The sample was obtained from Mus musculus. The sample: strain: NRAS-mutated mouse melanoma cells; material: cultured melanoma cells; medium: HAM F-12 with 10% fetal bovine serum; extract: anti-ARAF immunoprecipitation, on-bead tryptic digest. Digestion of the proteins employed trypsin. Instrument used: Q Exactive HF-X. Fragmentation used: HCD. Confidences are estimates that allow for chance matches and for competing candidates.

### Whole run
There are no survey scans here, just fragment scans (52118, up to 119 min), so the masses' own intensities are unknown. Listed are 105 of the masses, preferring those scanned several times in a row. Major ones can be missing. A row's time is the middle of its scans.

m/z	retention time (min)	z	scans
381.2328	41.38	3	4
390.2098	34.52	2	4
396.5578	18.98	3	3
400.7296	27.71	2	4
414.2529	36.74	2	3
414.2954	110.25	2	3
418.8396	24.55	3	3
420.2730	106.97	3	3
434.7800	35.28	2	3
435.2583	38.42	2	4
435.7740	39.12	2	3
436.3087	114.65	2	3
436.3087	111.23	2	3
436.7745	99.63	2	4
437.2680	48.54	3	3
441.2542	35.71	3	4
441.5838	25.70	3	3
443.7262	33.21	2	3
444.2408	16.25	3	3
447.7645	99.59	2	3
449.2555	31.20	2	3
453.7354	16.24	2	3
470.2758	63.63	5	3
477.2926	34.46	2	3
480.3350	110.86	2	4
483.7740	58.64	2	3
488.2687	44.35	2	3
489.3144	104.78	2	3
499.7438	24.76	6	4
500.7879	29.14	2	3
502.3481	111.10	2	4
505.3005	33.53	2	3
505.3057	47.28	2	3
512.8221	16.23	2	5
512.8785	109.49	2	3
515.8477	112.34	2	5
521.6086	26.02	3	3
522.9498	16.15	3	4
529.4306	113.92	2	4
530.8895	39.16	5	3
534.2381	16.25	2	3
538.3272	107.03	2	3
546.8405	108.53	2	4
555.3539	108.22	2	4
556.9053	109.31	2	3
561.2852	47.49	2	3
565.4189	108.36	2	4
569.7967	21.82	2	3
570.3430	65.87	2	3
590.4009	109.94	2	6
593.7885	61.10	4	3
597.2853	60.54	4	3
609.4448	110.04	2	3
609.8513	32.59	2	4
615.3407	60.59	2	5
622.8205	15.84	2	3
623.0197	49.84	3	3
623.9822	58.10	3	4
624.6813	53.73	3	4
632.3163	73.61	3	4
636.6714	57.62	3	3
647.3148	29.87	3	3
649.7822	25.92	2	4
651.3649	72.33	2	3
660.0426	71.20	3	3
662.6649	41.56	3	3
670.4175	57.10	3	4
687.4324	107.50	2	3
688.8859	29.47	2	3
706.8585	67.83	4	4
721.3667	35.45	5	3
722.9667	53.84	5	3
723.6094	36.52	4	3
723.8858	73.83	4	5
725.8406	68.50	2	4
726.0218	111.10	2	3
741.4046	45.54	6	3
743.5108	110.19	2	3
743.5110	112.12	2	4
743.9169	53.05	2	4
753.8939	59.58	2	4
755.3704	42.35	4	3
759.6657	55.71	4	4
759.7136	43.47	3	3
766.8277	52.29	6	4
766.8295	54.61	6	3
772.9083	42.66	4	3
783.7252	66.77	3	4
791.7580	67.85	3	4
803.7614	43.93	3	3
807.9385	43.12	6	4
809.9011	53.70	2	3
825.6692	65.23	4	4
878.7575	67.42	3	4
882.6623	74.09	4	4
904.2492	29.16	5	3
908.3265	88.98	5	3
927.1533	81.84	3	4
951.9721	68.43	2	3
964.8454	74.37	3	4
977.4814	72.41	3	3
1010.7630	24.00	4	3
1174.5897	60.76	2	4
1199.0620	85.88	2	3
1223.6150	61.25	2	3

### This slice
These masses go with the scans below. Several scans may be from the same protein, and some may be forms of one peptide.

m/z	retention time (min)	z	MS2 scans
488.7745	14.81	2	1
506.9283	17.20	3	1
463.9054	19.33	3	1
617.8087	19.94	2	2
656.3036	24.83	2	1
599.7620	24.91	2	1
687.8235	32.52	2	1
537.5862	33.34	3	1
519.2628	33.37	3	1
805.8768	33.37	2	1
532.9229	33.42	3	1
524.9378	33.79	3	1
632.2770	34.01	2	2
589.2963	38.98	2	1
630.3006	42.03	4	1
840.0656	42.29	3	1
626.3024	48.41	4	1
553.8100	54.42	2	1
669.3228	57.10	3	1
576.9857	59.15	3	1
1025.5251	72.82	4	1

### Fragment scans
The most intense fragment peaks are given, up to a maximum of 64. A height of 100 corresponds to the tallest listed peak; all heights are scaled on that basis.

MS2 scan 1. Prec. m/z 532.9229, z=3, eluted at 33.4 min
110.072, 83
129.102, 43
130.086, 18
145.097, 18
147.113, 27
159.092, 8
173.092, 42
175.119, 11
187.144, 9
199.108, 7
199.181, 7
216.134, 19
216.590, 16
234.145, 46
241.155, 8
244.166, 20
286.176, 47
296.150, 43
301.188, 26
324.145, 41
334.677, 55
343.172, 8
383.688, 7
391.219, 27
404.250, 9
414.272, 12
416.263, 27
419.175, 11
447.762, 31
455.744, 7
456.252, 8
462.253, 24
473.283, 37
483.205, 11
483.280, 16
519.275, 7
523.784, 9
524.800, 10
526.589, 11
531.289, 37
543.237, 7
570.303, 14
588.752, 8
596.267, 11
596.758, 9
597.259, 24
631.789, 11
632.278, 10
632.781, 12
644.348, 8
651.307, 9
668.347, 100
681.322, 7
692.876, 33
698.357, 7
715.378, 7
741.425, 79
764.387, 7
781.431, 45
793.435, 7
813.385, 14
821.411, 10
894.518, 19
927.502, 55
Best hit: GERLNQDQLDAVSK with an aluminium ion in place of three protons (+23.958 Da) (unlocalised)
Est. probability: 0.90
Source protein: Caprin-1 (Caprin1, Q60865)
Interpreted peaks: 147.113 y1, 234.145 y2, 404.250 y4, 519.275 y5, 343.172 b3, 456.252 b4, 570.303 b5, 698.357 b6, 419.175 b7(2+), 483.205 b8(2+), 597.259 b10(2+), 632.781 b11(2+), 129.102 y1-H2O, 130.086 y1-NH3, 216.134 y2-H2O, 588.752 b10-NH3(2+)

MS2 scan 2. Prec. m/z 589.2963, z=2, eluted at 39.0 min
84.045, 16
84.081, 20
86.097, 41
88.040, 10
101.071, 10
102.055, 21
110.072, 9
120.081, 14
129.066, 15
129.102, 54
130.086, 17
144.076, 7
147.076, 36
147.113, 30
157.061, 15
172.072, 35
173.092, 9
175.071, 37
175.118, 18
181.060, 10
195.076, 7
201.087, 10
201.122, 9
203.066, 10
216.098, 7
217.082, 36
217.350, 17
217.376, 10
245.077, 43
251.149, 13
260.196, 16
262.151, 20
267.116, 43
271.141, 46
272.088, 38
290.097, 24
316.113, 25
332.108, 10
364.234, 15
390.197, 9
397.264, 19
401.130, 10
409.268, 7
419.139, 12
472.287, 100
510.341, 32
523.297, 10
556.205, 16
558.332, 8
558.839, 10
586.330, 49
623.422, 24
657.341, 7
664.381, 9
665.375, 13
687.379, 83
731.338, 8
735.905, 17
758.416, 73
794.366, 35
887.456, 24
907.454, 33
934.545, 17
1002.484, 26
Best hit: NGVIFQEGGEK
Est. probability: 0.99
Source protein: THO complex subunit 2 (Thoc2, B1AZI6)
Interpreted peaks: 147.113 y1, 390.197 y4, 794.366 y7, 907.454 y8, 172.072 b2, 271.141 b3, 129.102 y1-H2O, 130.086 y1-NH3, 144.076 a2, 84.045 imm. E-H2O, 84.081 imm. K-NH3, 86.097 imm. L/I, 101.071 imm. Q, 102.055 imm. E, 120.081 imm. F

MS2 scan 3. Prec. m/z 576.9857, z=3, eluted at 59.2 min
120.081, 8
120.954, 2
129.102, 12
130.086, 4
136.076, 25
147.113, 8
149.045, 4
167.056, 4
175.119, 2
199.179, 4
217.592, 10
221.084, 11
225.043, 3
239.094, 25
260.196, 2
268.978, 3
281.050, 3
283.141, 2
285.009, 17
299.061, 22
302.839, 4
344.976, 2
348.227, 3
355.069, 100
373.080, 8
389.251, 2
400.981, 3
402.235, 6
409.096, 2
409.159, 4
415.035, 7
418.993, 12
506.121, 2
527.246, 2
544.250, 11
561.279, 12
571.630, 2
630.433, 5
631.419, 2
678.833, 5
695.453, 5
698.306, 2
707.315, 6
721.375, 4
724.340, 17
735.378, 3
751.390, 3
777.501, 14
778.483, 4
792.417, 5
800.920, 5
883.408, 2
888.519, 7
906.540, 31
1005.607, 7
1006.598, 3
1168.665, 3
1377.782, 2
Best hit: KGNFNYVEFTRILK
Est. probability: 0.99
Source protein: Myosin regulatory light polypeptide 9 (Myl9, Q9CQ19)
Interpreted peaks: 147.113 y1, 260.196 y2, 630.433 y5, 777.501 y6, 389.251 y6(2+), 906.540 y7, 1005.607 y8, 1168.665 y9, 800.920 y13(2+), 561.279 b5, 724.340 b6, 678.833 b11(2+), 735.378 b12(2+), 129.102 y1-H2O, 130.086 y1-NH3, 888.519 y7-H2O, 792.417 y13-NH3(2+), 283.141 b3-NH3, 544.250 b5-NH3, 707.315 b6-NH3, 120.081 imm. F, 136.076 imm. Y

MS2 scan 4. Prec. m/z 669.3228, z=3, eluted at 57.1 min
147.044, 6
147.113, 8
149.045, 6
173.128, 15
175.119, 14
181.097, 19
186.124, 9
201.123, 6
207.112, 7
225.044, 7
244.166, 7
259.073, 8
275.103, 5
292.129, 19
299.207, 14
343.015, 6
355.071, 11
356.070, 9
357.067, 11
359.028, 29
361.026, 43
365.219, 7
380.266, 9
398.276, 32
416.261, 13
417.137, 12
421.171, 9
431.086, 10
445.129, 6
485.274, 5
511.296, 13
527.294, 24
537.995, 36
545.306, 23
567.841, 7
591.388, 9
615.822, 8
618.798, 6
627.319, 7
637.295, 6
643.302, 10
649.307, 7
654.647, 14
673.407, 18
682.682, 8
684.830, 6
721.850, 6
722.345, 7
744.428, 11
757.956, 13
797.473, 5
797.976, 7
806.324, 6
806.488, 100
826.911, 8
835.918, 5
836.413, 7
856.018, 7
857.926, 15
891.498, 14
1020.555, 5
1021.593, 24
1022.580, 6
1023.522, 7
Best hit: YQEVTNNLEFAKELQR plus an aluminium ion in place of three protons (+23.958 Da), site not determined
Est. probability: 0.90
Source protein: Caprin-1 (Caprin1, Q60865)
Interpreted peaks: 175.119 y1, 416.261 y3, 545.306 y4, 673.407 y5, 744.428 y6, 891.498 y7, 857.926 y14(2+), 292.129 b2, 421.171 b3, 527.294 y4-H2O, 627.319 y10-H2O(2+), 684.830 y11-NH3(2+), 275.103 b2-NH3

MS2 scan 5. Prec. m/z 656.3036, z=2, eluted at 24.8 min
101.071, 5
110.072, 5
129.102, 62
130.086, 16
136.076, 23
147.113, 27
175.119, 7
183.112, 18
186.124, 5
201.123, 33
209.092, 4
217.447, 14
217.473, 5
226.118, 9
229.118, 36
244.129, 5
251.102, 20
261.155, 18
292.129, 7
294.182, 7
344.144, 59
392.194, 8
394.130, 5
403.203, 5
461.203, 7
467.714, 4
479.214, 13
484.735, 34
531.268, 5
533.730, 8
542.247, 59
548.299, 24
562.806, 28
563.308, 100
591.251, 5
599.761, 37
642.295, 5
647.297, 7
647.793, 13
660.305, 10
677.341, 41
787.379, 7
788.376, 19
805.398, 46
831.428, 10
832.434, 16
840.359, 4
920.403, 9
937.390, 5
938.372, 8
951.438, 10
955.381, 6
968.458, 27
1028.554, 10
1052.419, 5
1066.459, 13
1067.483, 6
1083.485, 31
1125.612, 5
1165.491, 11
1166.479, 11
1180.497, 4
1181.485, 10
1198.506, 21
Best hit: LDDYQERMNK
Est. probability: 0.99
Source protein: Caprin-1 (Caprin1, Q60865)
Interpreted peaks: 147.113 y1, 261.155 y2, 392.194 y3, 548.299 y4, 677.341 y5, 805.398 y6, 403.203 y6(2+), 968.458 y7, 484.735 y7(2+), 1083.485 y8, 542.247 y8(2+), 1198.506 y9, 599.761 y9(2+), 229.118 b2, 344.144 b3, 920.403 b7, 1165.491 b9, 129.102 y1-H2O, 130.086 y1-NH3, 244.129 y2-NH3, 531.268 y4-NH3, 660.305 y5-NH3, 787.379 y6-H2O, 788.376 y6-NH3, 951.438 y7-NH3, 1066.459 y8-NH3, 533.730 y8-NH3(2+), 1180.497 y9-H2O, 1181.485 y9-NH3, 591.251 y9-NH3(2+), 201.123 a2, 647.297 parent-H2O(2+), 647.793 parent-NH3(2+), 292.129 int. YQ, 101.071 imm. Q, 136.076 imm. Y

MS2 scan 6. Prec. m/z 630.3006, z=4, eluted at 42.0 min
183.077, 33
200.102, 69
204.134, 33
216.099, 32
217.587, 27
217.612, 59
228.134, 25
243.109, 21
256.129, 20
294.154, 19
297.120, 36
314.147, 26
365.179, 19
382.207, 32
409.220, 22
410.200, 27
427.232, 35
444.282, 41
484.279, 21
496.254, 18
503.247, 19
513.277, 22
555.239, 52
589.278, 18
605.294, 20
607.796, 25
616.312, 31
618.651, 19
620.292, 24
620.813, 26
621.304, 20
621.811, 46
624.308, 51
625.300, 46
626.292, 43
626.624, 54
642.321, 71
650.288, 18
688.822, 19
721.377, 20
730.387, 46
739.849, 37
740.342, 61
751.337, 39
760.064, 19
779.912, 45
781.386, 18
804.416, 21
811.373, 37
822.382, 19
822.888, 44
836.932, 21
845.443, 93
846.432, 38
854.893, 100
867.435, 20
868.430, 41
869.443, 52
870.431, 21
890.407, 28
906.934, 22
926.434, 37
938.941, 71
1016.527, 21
Best hit: QNAISQPASGSTFSHHSMVSM[Oxidation]LGK
Est. probability: 0.60
Other candidates: QNAISQPASGSTFSHHSM[Oxidation]VSMLGK 0.35
These differ only in where the modification sits.
Source protein: Ubiquitin-associated protein 2-like (Ubap2l, Q80X50)
Interpreted peaks (top candidate): 204.134 y2, 781.386 y7, 868.430 y8, 503.247 y9(2+), 688.822 y12(2+), 811.373 y15(2+), 854.893 y16(2+), 890.407 y17(2+), 938.941 y18(2+), 626.292 y18(3+), 243.109 b2, 314.147 b3, 427.232 b4, 642.321 b6, 822.888 y16-CH4SO(2+), 906.934 y18-CH4SO(2+), 297.120 b3-NH3, 409.220 b4-H2O, 410.200 b4-NH3, 496.254 b5-H2O, 624.308 b6-H2O, 625.300 b6-NH3, 721.377 b7-H2O, 216.099 int. ASG, 256.129 int. PAS, 626.624 y18(3+) 13C

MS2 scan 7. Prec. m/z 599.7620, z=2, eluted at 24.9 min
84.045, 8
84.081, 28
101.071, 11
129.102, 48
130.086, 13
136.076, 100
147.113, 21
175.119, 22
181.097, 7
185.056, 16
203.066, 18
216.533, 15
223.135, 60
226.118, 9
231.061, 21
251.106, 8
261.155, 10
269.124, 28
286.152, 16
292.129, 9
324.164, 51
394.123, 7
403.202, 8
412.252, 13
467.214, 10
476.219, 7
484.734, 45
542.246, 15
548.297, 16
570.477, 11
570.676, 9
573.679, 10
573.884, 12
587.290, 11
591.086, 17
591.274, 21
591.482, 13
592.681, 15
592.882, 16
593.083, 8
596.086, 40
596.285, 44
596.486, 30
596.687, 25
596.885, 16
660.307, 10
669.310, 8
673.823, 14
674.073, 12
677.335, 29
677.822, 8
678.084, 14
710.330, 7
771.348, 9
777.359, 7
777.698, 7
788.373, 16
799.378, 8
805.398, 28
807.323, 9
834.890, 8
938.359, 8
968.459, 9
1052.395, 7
Against scan 5, the neutral mass is about 113.08 Da lighter. The peaks in common include that scan's y2, y4, y5, y6, y6(2+), y7, y7(2+) and y8(2+). Shifted by that mass: that scan's b3 to 231.061 (b2 here), b7 to 807.323 (b6 here), b9 to 1052.395 (b8 here).
Best hit: DDYQERMNK
Est. probability: 0.99
Source protein: Caprin-1 (Caprin1, Q60865)
Interpreted peaks: 147.113 y1, 261.155 y2, 548.297 y4, 677.335 y5, 805.398 y6, 403.202 y6(2+), 968.459 y7, 484.734 y7(2+), 542.246 y8(2+), 231.061 b2, 394.123 b3, 807.323 b6, 938.359 b7, 1052.395 b8, 129.102 y1-H2O, 130.086 y1-NH3, 660.307 y5-NH3, 788.373 y6-NH3, 476.219 y7-NH3(2+), 203.066 a2, 84.045 imm. E-H2O, 84.081 imm. K-NH3, 101.071 imm. Q, 136.076 imm. Y

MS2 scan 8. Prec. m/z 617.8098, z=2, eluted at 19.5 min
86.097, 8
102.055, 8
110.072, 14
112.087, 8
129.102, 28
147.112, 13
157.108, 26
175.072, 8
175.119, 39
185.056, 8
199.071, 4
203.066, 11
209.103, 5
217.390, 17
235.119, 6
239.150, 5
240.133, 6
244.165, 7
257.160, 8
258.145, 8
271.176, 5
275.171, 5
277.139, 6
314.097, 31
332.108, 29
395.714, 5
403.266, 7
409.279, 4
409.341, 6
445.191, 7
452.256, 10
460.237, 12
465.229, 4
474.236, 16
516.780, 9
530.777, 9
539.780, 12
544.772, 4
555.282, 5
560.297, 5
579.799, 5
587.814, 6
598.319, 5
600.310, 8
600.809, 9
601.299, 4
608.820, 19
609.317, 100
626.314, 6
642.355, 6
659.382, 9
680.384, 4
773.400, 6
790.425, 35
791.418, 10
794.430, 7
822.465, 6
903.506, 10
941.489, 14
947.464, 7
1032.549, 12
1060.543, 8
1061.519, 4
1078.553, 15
Best hit: DSEIMQQKQK
Est. probability: 0.99
Source protein: Small EDRK-rich factor 2 (Serf2, P84102) (or a close relative)
Interpreted peaks: 147.112 y1, 275.171 y2, 403.266 y3, 659.382 y5, 790.425 y6, 395.714 y6(2+), 903.506 y7, 452.256 y7(2+), 1032.549 y8, 516.780 y8(2+), 560.297 y9(2+), 203.066 b2, 332.108 b3, 445.191 b4, 129.102 y1-H2O, 257.160 y2-H2O, 258.145 y2-NH3, 642.355 y5-NH3, 773.400 y6-NH3, 185.056 b2-H2O, 314.097 b3-H2O, 175.072 a2, 86.097 imm. L/I, 102.055 imm. E
Probable co-eluting peptide: RHFNAPSHIR (2+, m/z 617.83): 175.119 y1, 555.282 b4, 626.314 b5, 680.384 y6, 794.430 y7, 941.489 y8, 947.464 b8, 1060.543 b9, 1078.553 y9

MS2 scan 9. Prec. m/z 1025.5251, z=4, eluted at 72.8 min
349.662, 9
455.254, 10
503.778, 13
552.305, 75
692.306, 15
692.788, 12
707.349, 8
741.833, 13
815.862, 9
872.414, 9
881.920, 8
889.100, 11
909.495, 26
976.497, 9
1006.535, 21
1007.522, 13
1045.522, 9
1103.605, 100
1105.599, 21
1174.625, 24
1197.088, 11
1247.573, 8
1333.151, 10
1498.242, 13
Best hit: RQAFTPSSTM[Oxidation]MEVFLQEKPPAVATSTAAPPPPSSPLPSK at M+2
Est. probability: 0.30
Other candidates: RQAFTPSSTMM[Oxidation]EVFLQEKPPAVATSTAAPPPPSSPLPSK at M+2 0.25
These differ only in where the modification sits.
Source protein: Ubiquitin-associated protein 2-like (Ubap2l, Q80X50), if the peptide is right
Interpreted peaks (top candidate): 909.495 y9, 455.254 y9(2+), 1006.535 y10, 503.778 y10(2+), 1103.605 y11, 552.305 y11(2+), 1174.625 y12, 976.497 b9, 692.306 b12(2+), 741.833 b13(2+), 1197.088 b21(2+), 1105.599 y23-NH3(2+)

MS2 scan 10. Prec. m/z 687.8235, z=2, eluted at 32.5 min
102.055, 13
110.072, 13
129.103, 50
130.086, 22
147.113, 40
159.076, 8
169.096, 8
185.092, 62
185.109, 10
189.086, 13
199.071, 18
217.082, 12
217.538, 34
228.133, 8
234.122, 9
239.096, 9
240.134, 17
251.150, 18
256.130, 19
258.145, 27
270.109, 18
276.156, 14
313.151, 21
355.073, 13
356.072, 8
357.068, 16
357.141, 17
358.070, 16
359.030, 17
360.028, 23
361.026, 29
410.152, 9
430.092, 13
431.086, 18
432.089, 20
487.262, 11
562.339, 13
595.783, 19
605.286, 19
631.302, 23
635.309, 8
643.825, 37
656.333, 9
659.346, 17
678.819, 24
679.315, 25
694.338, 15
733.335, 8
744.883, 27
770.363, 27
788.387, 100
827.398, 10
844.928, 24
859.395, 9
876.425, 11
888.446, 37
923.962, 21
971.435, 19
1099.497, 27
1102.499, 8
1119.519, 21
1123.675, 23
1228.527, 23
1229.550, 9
Best hit: [Acetyl]-AAAGWRDGSGQEK
Est. probability: 0.99
Source protein: Ras-related protein R-Ras2 (Rras2, P62071)
Interpreted peaks: 147.113 y1, 276.156 y2, 605.286 y6, 876.425 y8, 1119.519 y10, 595.783 y11(2+), 631.302 y12(2+), 185.092 b2, 256.130 b3, 313.151 b4, 770.363 b7, 971.435 b10, 1099.497 b11, 1228.527 b12, 129.103 y1-H2O, 130.086 y1-NH3, 258.145 y2-H2O, 859.395 y8-NH3, 1102.499 y10-NH3, 228.133 a3, 678.819 parent-H2O(2+), 679.315 parent-NH3(2+), 102.055 imm. E

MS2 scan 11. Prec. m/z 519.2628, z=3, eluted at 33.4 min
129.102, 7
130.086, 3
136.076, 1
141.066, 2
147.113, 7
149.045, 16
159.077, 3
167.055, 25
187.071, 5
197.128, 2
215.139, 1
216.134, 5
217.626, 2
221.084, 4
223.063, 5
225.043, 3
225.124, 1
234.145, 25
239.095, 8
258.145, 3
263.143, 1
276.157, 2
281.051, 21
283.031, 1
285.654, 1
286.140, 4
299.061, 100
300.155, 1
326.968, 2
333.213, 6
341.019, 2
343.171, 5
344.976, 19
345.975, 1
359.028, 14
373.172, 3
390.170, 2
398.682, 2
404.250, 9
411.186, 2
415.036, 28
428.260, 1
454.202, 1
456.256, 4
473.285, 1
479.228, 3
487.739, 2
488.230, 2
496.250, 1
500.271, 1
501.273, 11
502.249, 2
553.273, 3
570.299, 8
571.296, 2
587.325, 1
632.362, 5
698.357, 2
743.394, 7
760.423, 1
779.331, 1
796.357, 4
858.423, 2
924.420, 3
Best hit: GERLNQ[Ammonia-loss]DQLDAVSK
Est. probability: 0.30
Source protein: Caprin-1 (Caprin1, Q60865), if the peptide is right
Interpreted peaks: 147.113 y1, 234.145 y2, 333.213 y3, 404.250 y4, 632.362 y6, 760.423 y7, 187.071 b2, 343.171 b3, 456.256 b4, 570.299 b5, 285.654 b5(2+), 796.357 b7, 398.682 b7(2+), 924.420 b8, 129.102 y1-H2O, 130.086 y1-NH3, 216.134 y2-H2O, 502.249 y5-NH3, 743.394 y7-NH3, 858.423 y8-NH3, 553.273 b5-NH3, 779.331 b7-NH3, 390.170 b7-NH3(2+), 454.202 b8-NH3(2+), 159.077 a2, 428.260 a4, 258.145 int. AVS, 286.140 int. DAV, 300.155 int. LDA, 373.172 int. DAVS

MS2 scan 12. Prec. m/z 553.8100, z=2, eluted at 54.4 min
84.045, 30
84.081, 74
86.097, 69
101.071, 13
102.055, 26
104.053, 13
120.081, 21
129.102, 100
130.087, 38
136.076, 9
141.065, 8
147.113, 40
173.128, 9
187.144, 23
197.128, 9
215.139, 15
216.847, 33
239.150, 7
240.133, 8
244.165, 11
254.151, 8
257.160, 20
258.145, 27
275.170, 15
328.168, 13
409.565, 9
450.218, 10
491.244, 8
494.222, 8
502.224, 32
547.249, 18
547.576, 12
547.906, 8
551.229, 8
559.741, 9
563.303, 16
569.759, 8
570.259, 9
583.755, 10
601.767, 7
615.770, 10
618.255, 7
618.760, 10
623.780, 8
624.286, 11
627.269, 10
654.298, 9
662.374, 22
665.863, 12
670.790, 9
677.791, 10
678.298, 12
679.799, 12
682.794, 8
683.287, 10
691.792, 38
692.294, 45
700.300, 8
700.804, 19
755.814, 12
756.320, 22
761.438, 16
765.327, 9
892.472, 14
Best hit: LTMVVLSSEK
Est. probability: 0.99
Source protein: THO complex subunit 2 (Thoc2, B1AZI6)
Interpreted peaks: 147.113 y1, 450.218 y4, 563.303 y5, 662.374 y6, 761.438 y7, 892.472 y8, 215.139 b2, 129.102 y1-H2O, 130.087 y1-NH3, 258.145 y2-H2O, 197.128 b2-H2O, 328.168 b3-H2O, 187.144 a2, 84.045 imm. E-H2O, 84.081 imm. K-NH3, 86.097 imm. L/I, 102.055 imm. E, 104.053 imm. M

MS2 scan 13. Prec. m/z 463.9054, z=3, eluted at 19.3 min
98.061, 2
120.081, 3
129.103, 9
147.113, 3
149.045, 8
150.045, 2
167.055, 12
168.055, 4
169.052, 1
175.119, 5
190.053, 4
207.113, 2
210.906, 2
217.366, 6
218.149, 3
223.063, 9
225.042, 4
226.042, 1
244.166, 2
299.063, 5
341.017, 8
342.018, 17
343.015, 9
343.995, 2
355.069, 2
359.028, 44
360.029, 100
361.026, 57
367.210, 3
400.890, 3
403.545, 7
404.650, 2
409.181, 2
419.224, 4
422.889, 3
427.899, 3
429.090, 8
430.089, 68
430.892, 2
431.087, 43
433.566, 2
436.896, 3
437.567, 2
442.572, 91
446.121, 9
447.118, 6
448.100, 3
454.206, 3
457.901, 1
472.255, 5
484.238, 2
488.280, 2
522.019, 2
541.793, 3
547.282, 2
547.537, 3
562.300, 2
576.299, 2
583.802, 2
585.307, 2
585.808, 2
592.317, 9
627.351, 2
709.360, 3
Best hit: [Acetyl]-M[Oxidation]TRGNQRELAR
Est. probability: 0.90
Source protein: Small EDRK-rich factor 2 (Serf2, P84102)
Interpreted peaks: 175.119 y1, 488.280 y4, 472.255 y8(2+), 367.210 y9(3+), 400.890 y10(3+), 190.053 b1, 627.351 y5-NH3, 541.793 y9-NH3(2+), 592.317 y10-NH3(2+), 442.572 parent-CH4SO(3+), 457.901 parent-H2O(3+)

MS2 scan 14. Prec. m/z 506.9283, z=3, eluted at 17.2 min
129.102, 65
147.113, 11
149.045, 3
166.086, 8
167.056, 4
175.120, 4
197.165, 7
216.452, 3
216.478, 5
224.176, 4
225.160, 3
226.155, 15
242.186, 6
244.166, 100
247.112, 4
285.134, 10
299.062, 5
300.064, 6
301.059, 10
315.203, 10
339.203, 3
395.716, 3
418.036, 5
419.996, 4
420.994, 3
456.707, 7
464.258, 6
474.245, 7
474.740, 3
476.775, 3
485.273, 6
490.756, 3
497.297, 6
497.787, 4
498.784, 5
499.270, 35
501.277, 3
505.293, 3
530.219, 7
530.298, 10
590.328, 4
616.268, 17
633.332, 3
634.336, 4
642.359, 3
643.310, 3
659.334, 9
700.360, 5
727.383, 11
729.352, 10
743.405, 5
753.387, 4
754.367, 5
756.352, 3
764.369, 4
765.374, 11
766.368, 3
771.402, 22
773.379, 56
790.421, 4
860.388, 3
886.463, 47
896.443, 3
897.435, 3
Against scan 8, the neutral mass is about 284.16 Da heavier. The peaks in common include that scan's y1, y6 and y6(2+). Moved by the same mass: that scan's b3 to 616.268 (b5 here), b4 to 729.352 (b6 here).
Best hit: QRDSEIMQQKQK
Est. probability: 0.90
Source protein: Small EDRK-rich factor 2 (Serf2, P84102) (or a close relative)
Interpreted peaks: 147.113 y1, 790.421 y6, 395.716 y6(2+), 616.268 b5, 729.352 b6, 860.388 b7, 129.102 y1-H2O, 642.359 y5-NH3
Probable co-eluting peptide: KLNESQAPK (2+, m/z 507.78): 242.186 b2, 244.166 y2, 315.203 y3, 485.273 b4, 659.334 y6, 700.360 b6, 771.402 b7, 773.379 y7, 886.463 y8

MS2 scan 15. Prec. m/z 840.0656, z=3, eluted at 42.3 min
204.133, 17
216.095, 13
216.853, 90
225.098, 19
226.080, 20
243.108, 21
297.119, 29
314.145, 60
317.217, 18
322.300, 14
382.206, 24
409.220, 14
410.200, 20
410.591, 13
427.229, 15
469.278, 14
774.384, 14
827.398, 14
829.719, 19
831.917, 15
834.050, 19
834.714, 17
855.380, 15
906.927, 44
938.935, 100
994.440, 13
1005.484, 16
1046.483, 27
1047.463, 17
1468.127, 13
Best hit: QNAISQPASGSTFSHHSM[Oxidation]VSMLGK
Est. probability: 0.75
Other candidates: QNAISQPASGSTFSHHSMVSM[Oxidation]LGK 0.15
These differ only in where the modification sits.
Source protein: Ubiquitin-associated protein 2-like (Ubap2l, Q80X50)
Interpreted peaks (top candidate): 204.133 y2, 317.217 y3, 1005.484 y9, 938.935 y18(2+), 1046.483 y20(2+), 243.108 b2, 314.145 b3, 427.229 b4, 225.098 b2-H2O, 226.080 b2-NH3, 297.119 b3-NH3, 409.220 b4-H2O, 410.200 b4-NH3

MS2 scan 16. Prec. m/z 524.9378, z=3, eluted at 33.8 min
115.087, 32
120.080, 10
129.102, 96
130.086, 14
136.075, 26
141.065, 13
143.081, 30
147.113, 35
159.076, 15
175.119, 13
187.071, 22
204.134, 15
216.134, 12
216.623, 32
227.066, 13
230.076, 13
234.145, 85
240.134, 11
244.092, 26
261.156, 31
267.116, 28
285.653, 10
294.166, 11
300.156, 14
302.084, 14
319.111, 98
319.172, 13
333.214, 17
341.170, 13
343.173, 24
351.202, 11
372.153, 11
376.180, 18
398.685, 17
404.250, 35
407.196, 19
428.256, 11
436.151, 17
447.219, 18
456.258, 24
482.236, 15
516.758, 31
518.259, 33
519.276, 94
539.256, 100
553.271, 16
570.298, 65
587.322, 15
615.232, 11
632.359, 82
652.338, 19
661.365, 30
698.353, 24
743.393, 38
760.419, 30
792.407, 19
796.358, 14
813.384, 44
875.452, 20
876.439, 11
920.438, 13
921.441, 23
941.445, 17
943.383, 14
Compared with scan 1, the neutral mass is about 23.96 Da lighter. Recurring here: that scan's b3, b4, b5, b6, y1, y2, y4 and y5. Moved by the same mass, divided by the ion's charge: scan 1's b7(2+) to 407.196.
Best hit: GERLNQDQLDAVSK
Est. probability: 0.99
Source protein: Caprin-1 (Caprin1, Q60865)
Interpreted peaks: 147.113 y1, 234.145 y2, 333.214 y3, 404.250 y4, 519.276 y5, 632.359 y6, 760.419 y7, 875.452 y8, 187.071 b2, 343.173 b3, 456.258 b4, 570.298 b5, 285.653 b5(2+), 698.353 b6, 813.384 b7, 407.196 b7(2+), 941.445 b8, 129.102 y1-H2O, 130.086 y1-NH3, 216.134 y2-H2O, 743.393 y7-NH3, 553.271 b5-NH3, 341.170 b6-NH3(2+), 796.358 b7-NH3, 398.685 b7-NH3(2+), 159.076 a2, 244.092 int. QD, 300.156 int. LDA, 372.153 int. QDQ

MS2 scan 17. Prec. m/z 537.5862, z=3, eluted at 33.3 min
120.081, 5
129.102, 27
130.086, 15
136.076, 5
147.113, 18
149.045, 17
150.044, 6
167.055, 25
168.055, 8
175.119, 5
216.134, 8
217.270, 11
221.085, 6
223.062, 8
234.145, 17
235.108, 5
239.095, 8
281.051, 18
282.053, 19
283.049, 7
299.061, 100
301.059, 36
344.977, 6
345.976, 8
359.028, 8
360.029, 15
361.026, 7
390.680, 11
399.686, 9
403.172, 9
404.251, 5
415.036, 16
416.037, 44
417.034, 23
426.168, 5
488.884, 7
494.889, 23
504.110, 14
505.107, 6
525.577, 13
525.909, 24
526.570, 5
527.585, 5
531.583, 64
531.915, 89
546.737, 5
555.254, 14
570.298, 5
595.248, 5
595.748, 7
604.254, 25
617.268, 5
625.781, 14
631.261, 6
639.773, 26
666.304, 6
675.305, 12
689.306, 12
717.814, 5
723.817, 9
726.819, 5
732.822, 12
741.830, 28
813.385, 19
Relative to scan 16, the neutral mass is about 37.95 Da heavier. Shared peaks include scan 16's b5, y1, y2 and y4. Shifted by that mass, divided by the ion's charge: that scan's b7(2+) to 426.168.
Best hit: GERLNQDQLDAVSK, carrying a calcium ion in place of two protons (+37.947 Da) at an undetermined site
Est. probability: 0.90
Source protein: Caprin-1 (Caprin1, Q60865)
Interpreted peaks: 147.113 y1, 234.145 y2, 404.251 y4, 570.298 b5, 426.168 b7(2+), 546.737 b9(2+), 604.254 b10(2+), 639.773 b11(2+), 689.306 b12(2+), 732.822 b13(2+), 129.102 y1-H2O, 130.086 y1-NH3, 216.134 y2-H2O, 595.248 b10-H2O(2+), 631.261 b11-NH3(2+), 723.817 b13-H2O(2+), 531.583 parent-H2O(3+), 531.915 parent-NH3(3+), 595.748 b10-H2O(2+) 13C

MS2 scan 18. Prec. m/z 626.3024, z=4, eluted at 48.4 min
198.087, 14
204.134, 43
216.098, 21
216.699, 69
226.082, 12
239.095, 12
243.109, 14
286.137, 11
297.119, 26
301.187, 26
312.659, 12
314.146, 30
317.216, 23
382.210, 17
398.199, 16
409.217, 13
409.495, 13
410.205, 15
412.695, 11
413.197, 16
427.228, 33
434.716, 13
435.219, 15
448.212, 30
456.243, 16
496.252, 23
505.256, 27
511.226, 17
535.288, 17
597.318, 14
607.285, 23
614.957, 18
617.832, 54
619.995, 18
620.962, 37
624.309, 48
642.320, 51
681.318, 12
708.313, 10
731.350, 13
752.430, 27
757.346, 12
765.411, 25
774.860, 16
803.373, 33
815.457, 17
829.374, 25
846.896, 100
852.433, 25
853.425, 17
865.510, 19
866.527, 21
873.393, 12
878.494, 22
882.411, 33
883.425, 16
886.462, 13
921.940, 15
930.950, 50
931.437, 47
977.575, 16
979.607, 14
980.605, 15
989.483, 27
Best hit: QNAISQPASGSTFSHHSMVSMLGK
Est. probability: 0.99
Source protein: Ubiquitin-associated protein 2-like (Ubap2l, Q80X50)
Interpreted peaks: 204.134 y2, 317.216 y3, 535.288 y5, 765.411 y7, 852.433 y8, 989.483 y9, 607.285 y11(2+), 731.350 y13(2+), 774.860 y14(2+), 803.373 y15(2+), 846.896 y16(2+), 882.411 y17(2+), 930.950 y18(2+), 620.962 y18(3+), 243.109 b2, 314.146 b3, 427.228 b4, 642.320 b6, 757.346 b15(2+), 873.393 y17-H2O(2+), 921.940 y18-H2O(2+), 226.082 b2-NH3, 297.119 b3-NH3, 409.217 b4-H2O, 410.205 b4-NH3, 496.252 b5-H2O, 624.309 b6-H2O, 198.087 int. SQ-H2O, 216.098 int. SQ

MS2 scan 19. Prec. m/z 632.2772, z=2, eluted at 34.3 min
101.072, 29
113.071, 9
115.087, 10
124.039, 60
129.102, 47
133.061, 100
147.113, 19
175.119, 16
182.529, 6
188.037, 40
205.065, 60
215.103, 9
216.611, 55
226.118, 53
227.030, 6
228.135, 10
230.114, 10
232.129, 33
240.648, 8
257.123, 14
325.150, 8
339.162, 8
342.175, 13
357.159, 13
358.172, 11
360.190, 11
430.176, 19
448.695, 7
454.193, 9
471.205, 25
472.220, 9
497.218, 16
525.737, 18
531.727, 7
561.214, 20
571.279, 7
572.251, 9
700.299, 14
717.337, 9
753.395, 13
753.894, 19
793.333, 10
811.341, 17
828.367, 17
Best hit: GM[Oxidation]PQMNTQQVN
Est. probability: 0.99
Source protein: Caprin-1 (Caprin1, Q60865)
Interpreted peaks: 133.061 y1, 232.129 y2, 360.190 y3, 205.065 b2, 430.176 b4, 561.214 b5, 215.103 y2-NH3, 342.175 y3-H2O, 571.279 y5-H2O, 497.218 b5-CH4SO, 357.159 int. PQM, 358.172 int. TQQ, 471.205 int. PQMN, 572.251 int. PQMNT, 101.072 imm. Q

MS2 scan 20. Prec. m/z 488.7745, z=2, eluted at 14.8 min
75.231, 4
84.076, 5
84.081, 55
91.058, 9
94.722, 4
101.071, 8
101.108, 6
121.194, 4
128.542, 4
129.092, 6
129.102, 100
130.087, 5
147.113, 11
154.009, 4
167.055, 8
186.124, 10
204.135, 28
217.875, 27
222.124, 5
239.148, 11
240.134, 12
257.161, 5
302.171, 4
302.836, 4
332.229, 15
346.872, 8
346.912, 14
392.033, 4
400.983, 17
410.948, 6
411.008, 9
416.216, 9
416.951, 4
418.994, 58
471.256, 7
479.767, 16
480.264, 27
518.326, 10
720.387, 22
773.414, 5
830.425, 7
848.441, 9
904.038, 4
Best hit: KQSDSVKGK
Est. probability: 0.99
Source protein: Small EDRK-rich factor 2 (Serf2, P84102)
Interpreted peaks: 147.113 y1, 204.135 y2, 332.229 y3, 518.326 y5, 720.387 y7, 848.441 y8, 257.161 b2, 773.414 b7, 830.425 b8, 129.102 y1-H2O, 130.087 y1-NH3, 186.124 y2-H2O, 416.216 y8-NH3(2+), 239.148 b2-H2O, 240.134 b2-NH3, 101.108 a1, 479.767 parent-H2O(2+), 480.264 parent-NH3(2+), 84.081 imm. K-NH3, 101.071 imm. Q

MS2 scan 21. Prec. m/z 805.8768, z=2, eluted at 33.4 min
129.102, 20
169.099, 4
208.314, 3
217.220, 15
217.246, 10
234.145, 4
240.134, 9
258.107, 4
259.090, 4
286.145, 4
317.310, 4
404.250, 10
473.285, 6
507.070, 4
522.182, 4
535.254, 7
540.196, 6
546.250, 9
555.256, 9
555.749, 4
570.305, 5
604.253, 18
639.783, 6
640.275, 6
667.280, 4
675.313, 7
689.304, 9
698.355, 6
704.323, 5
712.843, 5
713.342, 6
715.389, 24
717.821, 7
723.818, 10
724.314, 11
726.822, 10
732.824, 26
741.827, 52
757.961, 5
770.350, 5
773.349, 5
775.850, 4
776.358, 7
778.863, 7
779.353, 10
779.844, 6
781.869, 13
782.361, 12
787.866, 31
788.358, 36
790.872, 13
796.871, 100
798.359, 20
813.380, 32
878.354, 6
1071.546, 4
Same neutral mass as scan 17, in a different charge state and at about the same time. A modification may sit on another residue here, which would move the fragments between the two sites. The peaks in common include that scan's b5, b10(2+), b11(2+), b12(2+), b13(2+), y2 and y4.
Best hit: GERLNQDQLDAVSK plus a calcium ion in place of two protons (+37.947 Da), site not determined
Est. probability: 0.90
Source protein: Caprin-1 (Caprin1, Q60865)
Interpreted peaks: 234.145 y2, 404.250 y4, 798.359 y7, 712.843 y12(2+), 570.305 b5, 698.355 b6, 813.380 b7, 604.253 b10(2+), 639.783 b11(2+), 689.304 b12(2+), 732.824 b13(2+), 129.102 y1-H2O, 540.196 y5-NH3, 704.323 y12-NH3(2+), 723.818 b13-H2O(2+), 724.314 b13-NH3(2+), 796.871 parent-H2O(2+), 713.342 y12(2+) 13C

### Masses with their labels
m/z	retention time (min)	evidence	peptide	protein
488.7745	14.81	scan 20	KQSDSVKGK	Serf2
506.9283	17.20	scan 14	QRDSEIMQQKQK	Serf2 (or a close relative)
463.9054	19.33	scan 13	[Acetyl]-M[Oxidation]TRGNQRELAR	Serf2
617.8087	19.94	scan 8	DSEIMQQKQK	Serf2 (or a close relative)
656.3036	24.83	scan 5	LDDYQERMNK	Caprin1
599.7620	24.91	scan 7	DDYQERMNK	Caprin1
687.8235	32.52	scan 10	[Acetyl]-AAAGWRDGSGQEK	Rras2
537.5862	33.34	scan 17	GERLNQDQLDAVSK with a calcium ion in place of two protons (+37.947 Da) (unlocalised)	Caprin1
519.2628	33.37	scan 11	GERLNQ[Ammonia-loss]DQLDAVSK (only a guess)	Caprin1, if the peptide is right
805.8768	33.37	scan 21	GERLNQDQLDAVSK + a calcium ion in place of two protons (+37.947 Da) (site open)	Caprin1
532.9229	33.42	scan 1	GERLNQDQLDAVSK plus an aluminium ion in place of three protons (+23.958 Da), site not determined	Caprin1
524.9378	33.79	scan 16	GERLNQDQLDAVSK	Caprin1
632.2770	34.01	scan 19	GM[Oxidation]PQMNTQQVN	Caprin1
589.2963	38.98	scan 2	NGVIFQEGGEK	Thoc2
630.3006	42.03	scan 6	QNAISQPASGSTFSHHSMVSM[Oxidation]LGK (site uncertain)	Ubap2l
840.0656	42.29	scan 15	QNAISQPASGSTFSHHSM[Oxidation]VSMLGK (site uncertain)	Ubap2l
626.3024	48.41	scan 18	QNAISQPASGSTFSHHSMVSMLGK	Ubap2l
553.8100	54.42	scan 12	LTMVVLSSEK	Thoc2
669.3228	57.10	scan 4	YQEVTNNLEFAKELQR with an aluminium ion in place of three protons (+23.958 Da) (unlocalised)	Caprin1
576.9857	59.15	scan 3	KGNFNYVEFTRILK	Myl9
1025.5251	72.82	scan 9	RQAFTPSSTM[Oxidation]MEVFLQEKPPAVATSTAAPPPPSSPLPSK at M+2 (only a guess)	Ubap2l, if the peptide is right

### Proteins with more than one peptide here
- Scans 1, 4, 5, 7, 16, 17, 19 and 21: 5 peptides of Caprin-1 (Caprin1, Q60865). These scans cover residues 73-112 and 697-707 of its 707 residues. Scan 11 may belong here too.
- Scans 2 and 12: 2 peptides of THO complex subunit 2 (Thoc2, B1AZI6). These scans cover residues 313-322 and 751-761 of its 1594 residues.
- Scans 8, 13, 14 and 20: 4 peptides of Small EDRK-rich factor 2 (Serf2, P84102). These scans cover residues 1-11, 17-25 and 38-49 of its 59 residues. 2 of the peptides could also come from a close relative.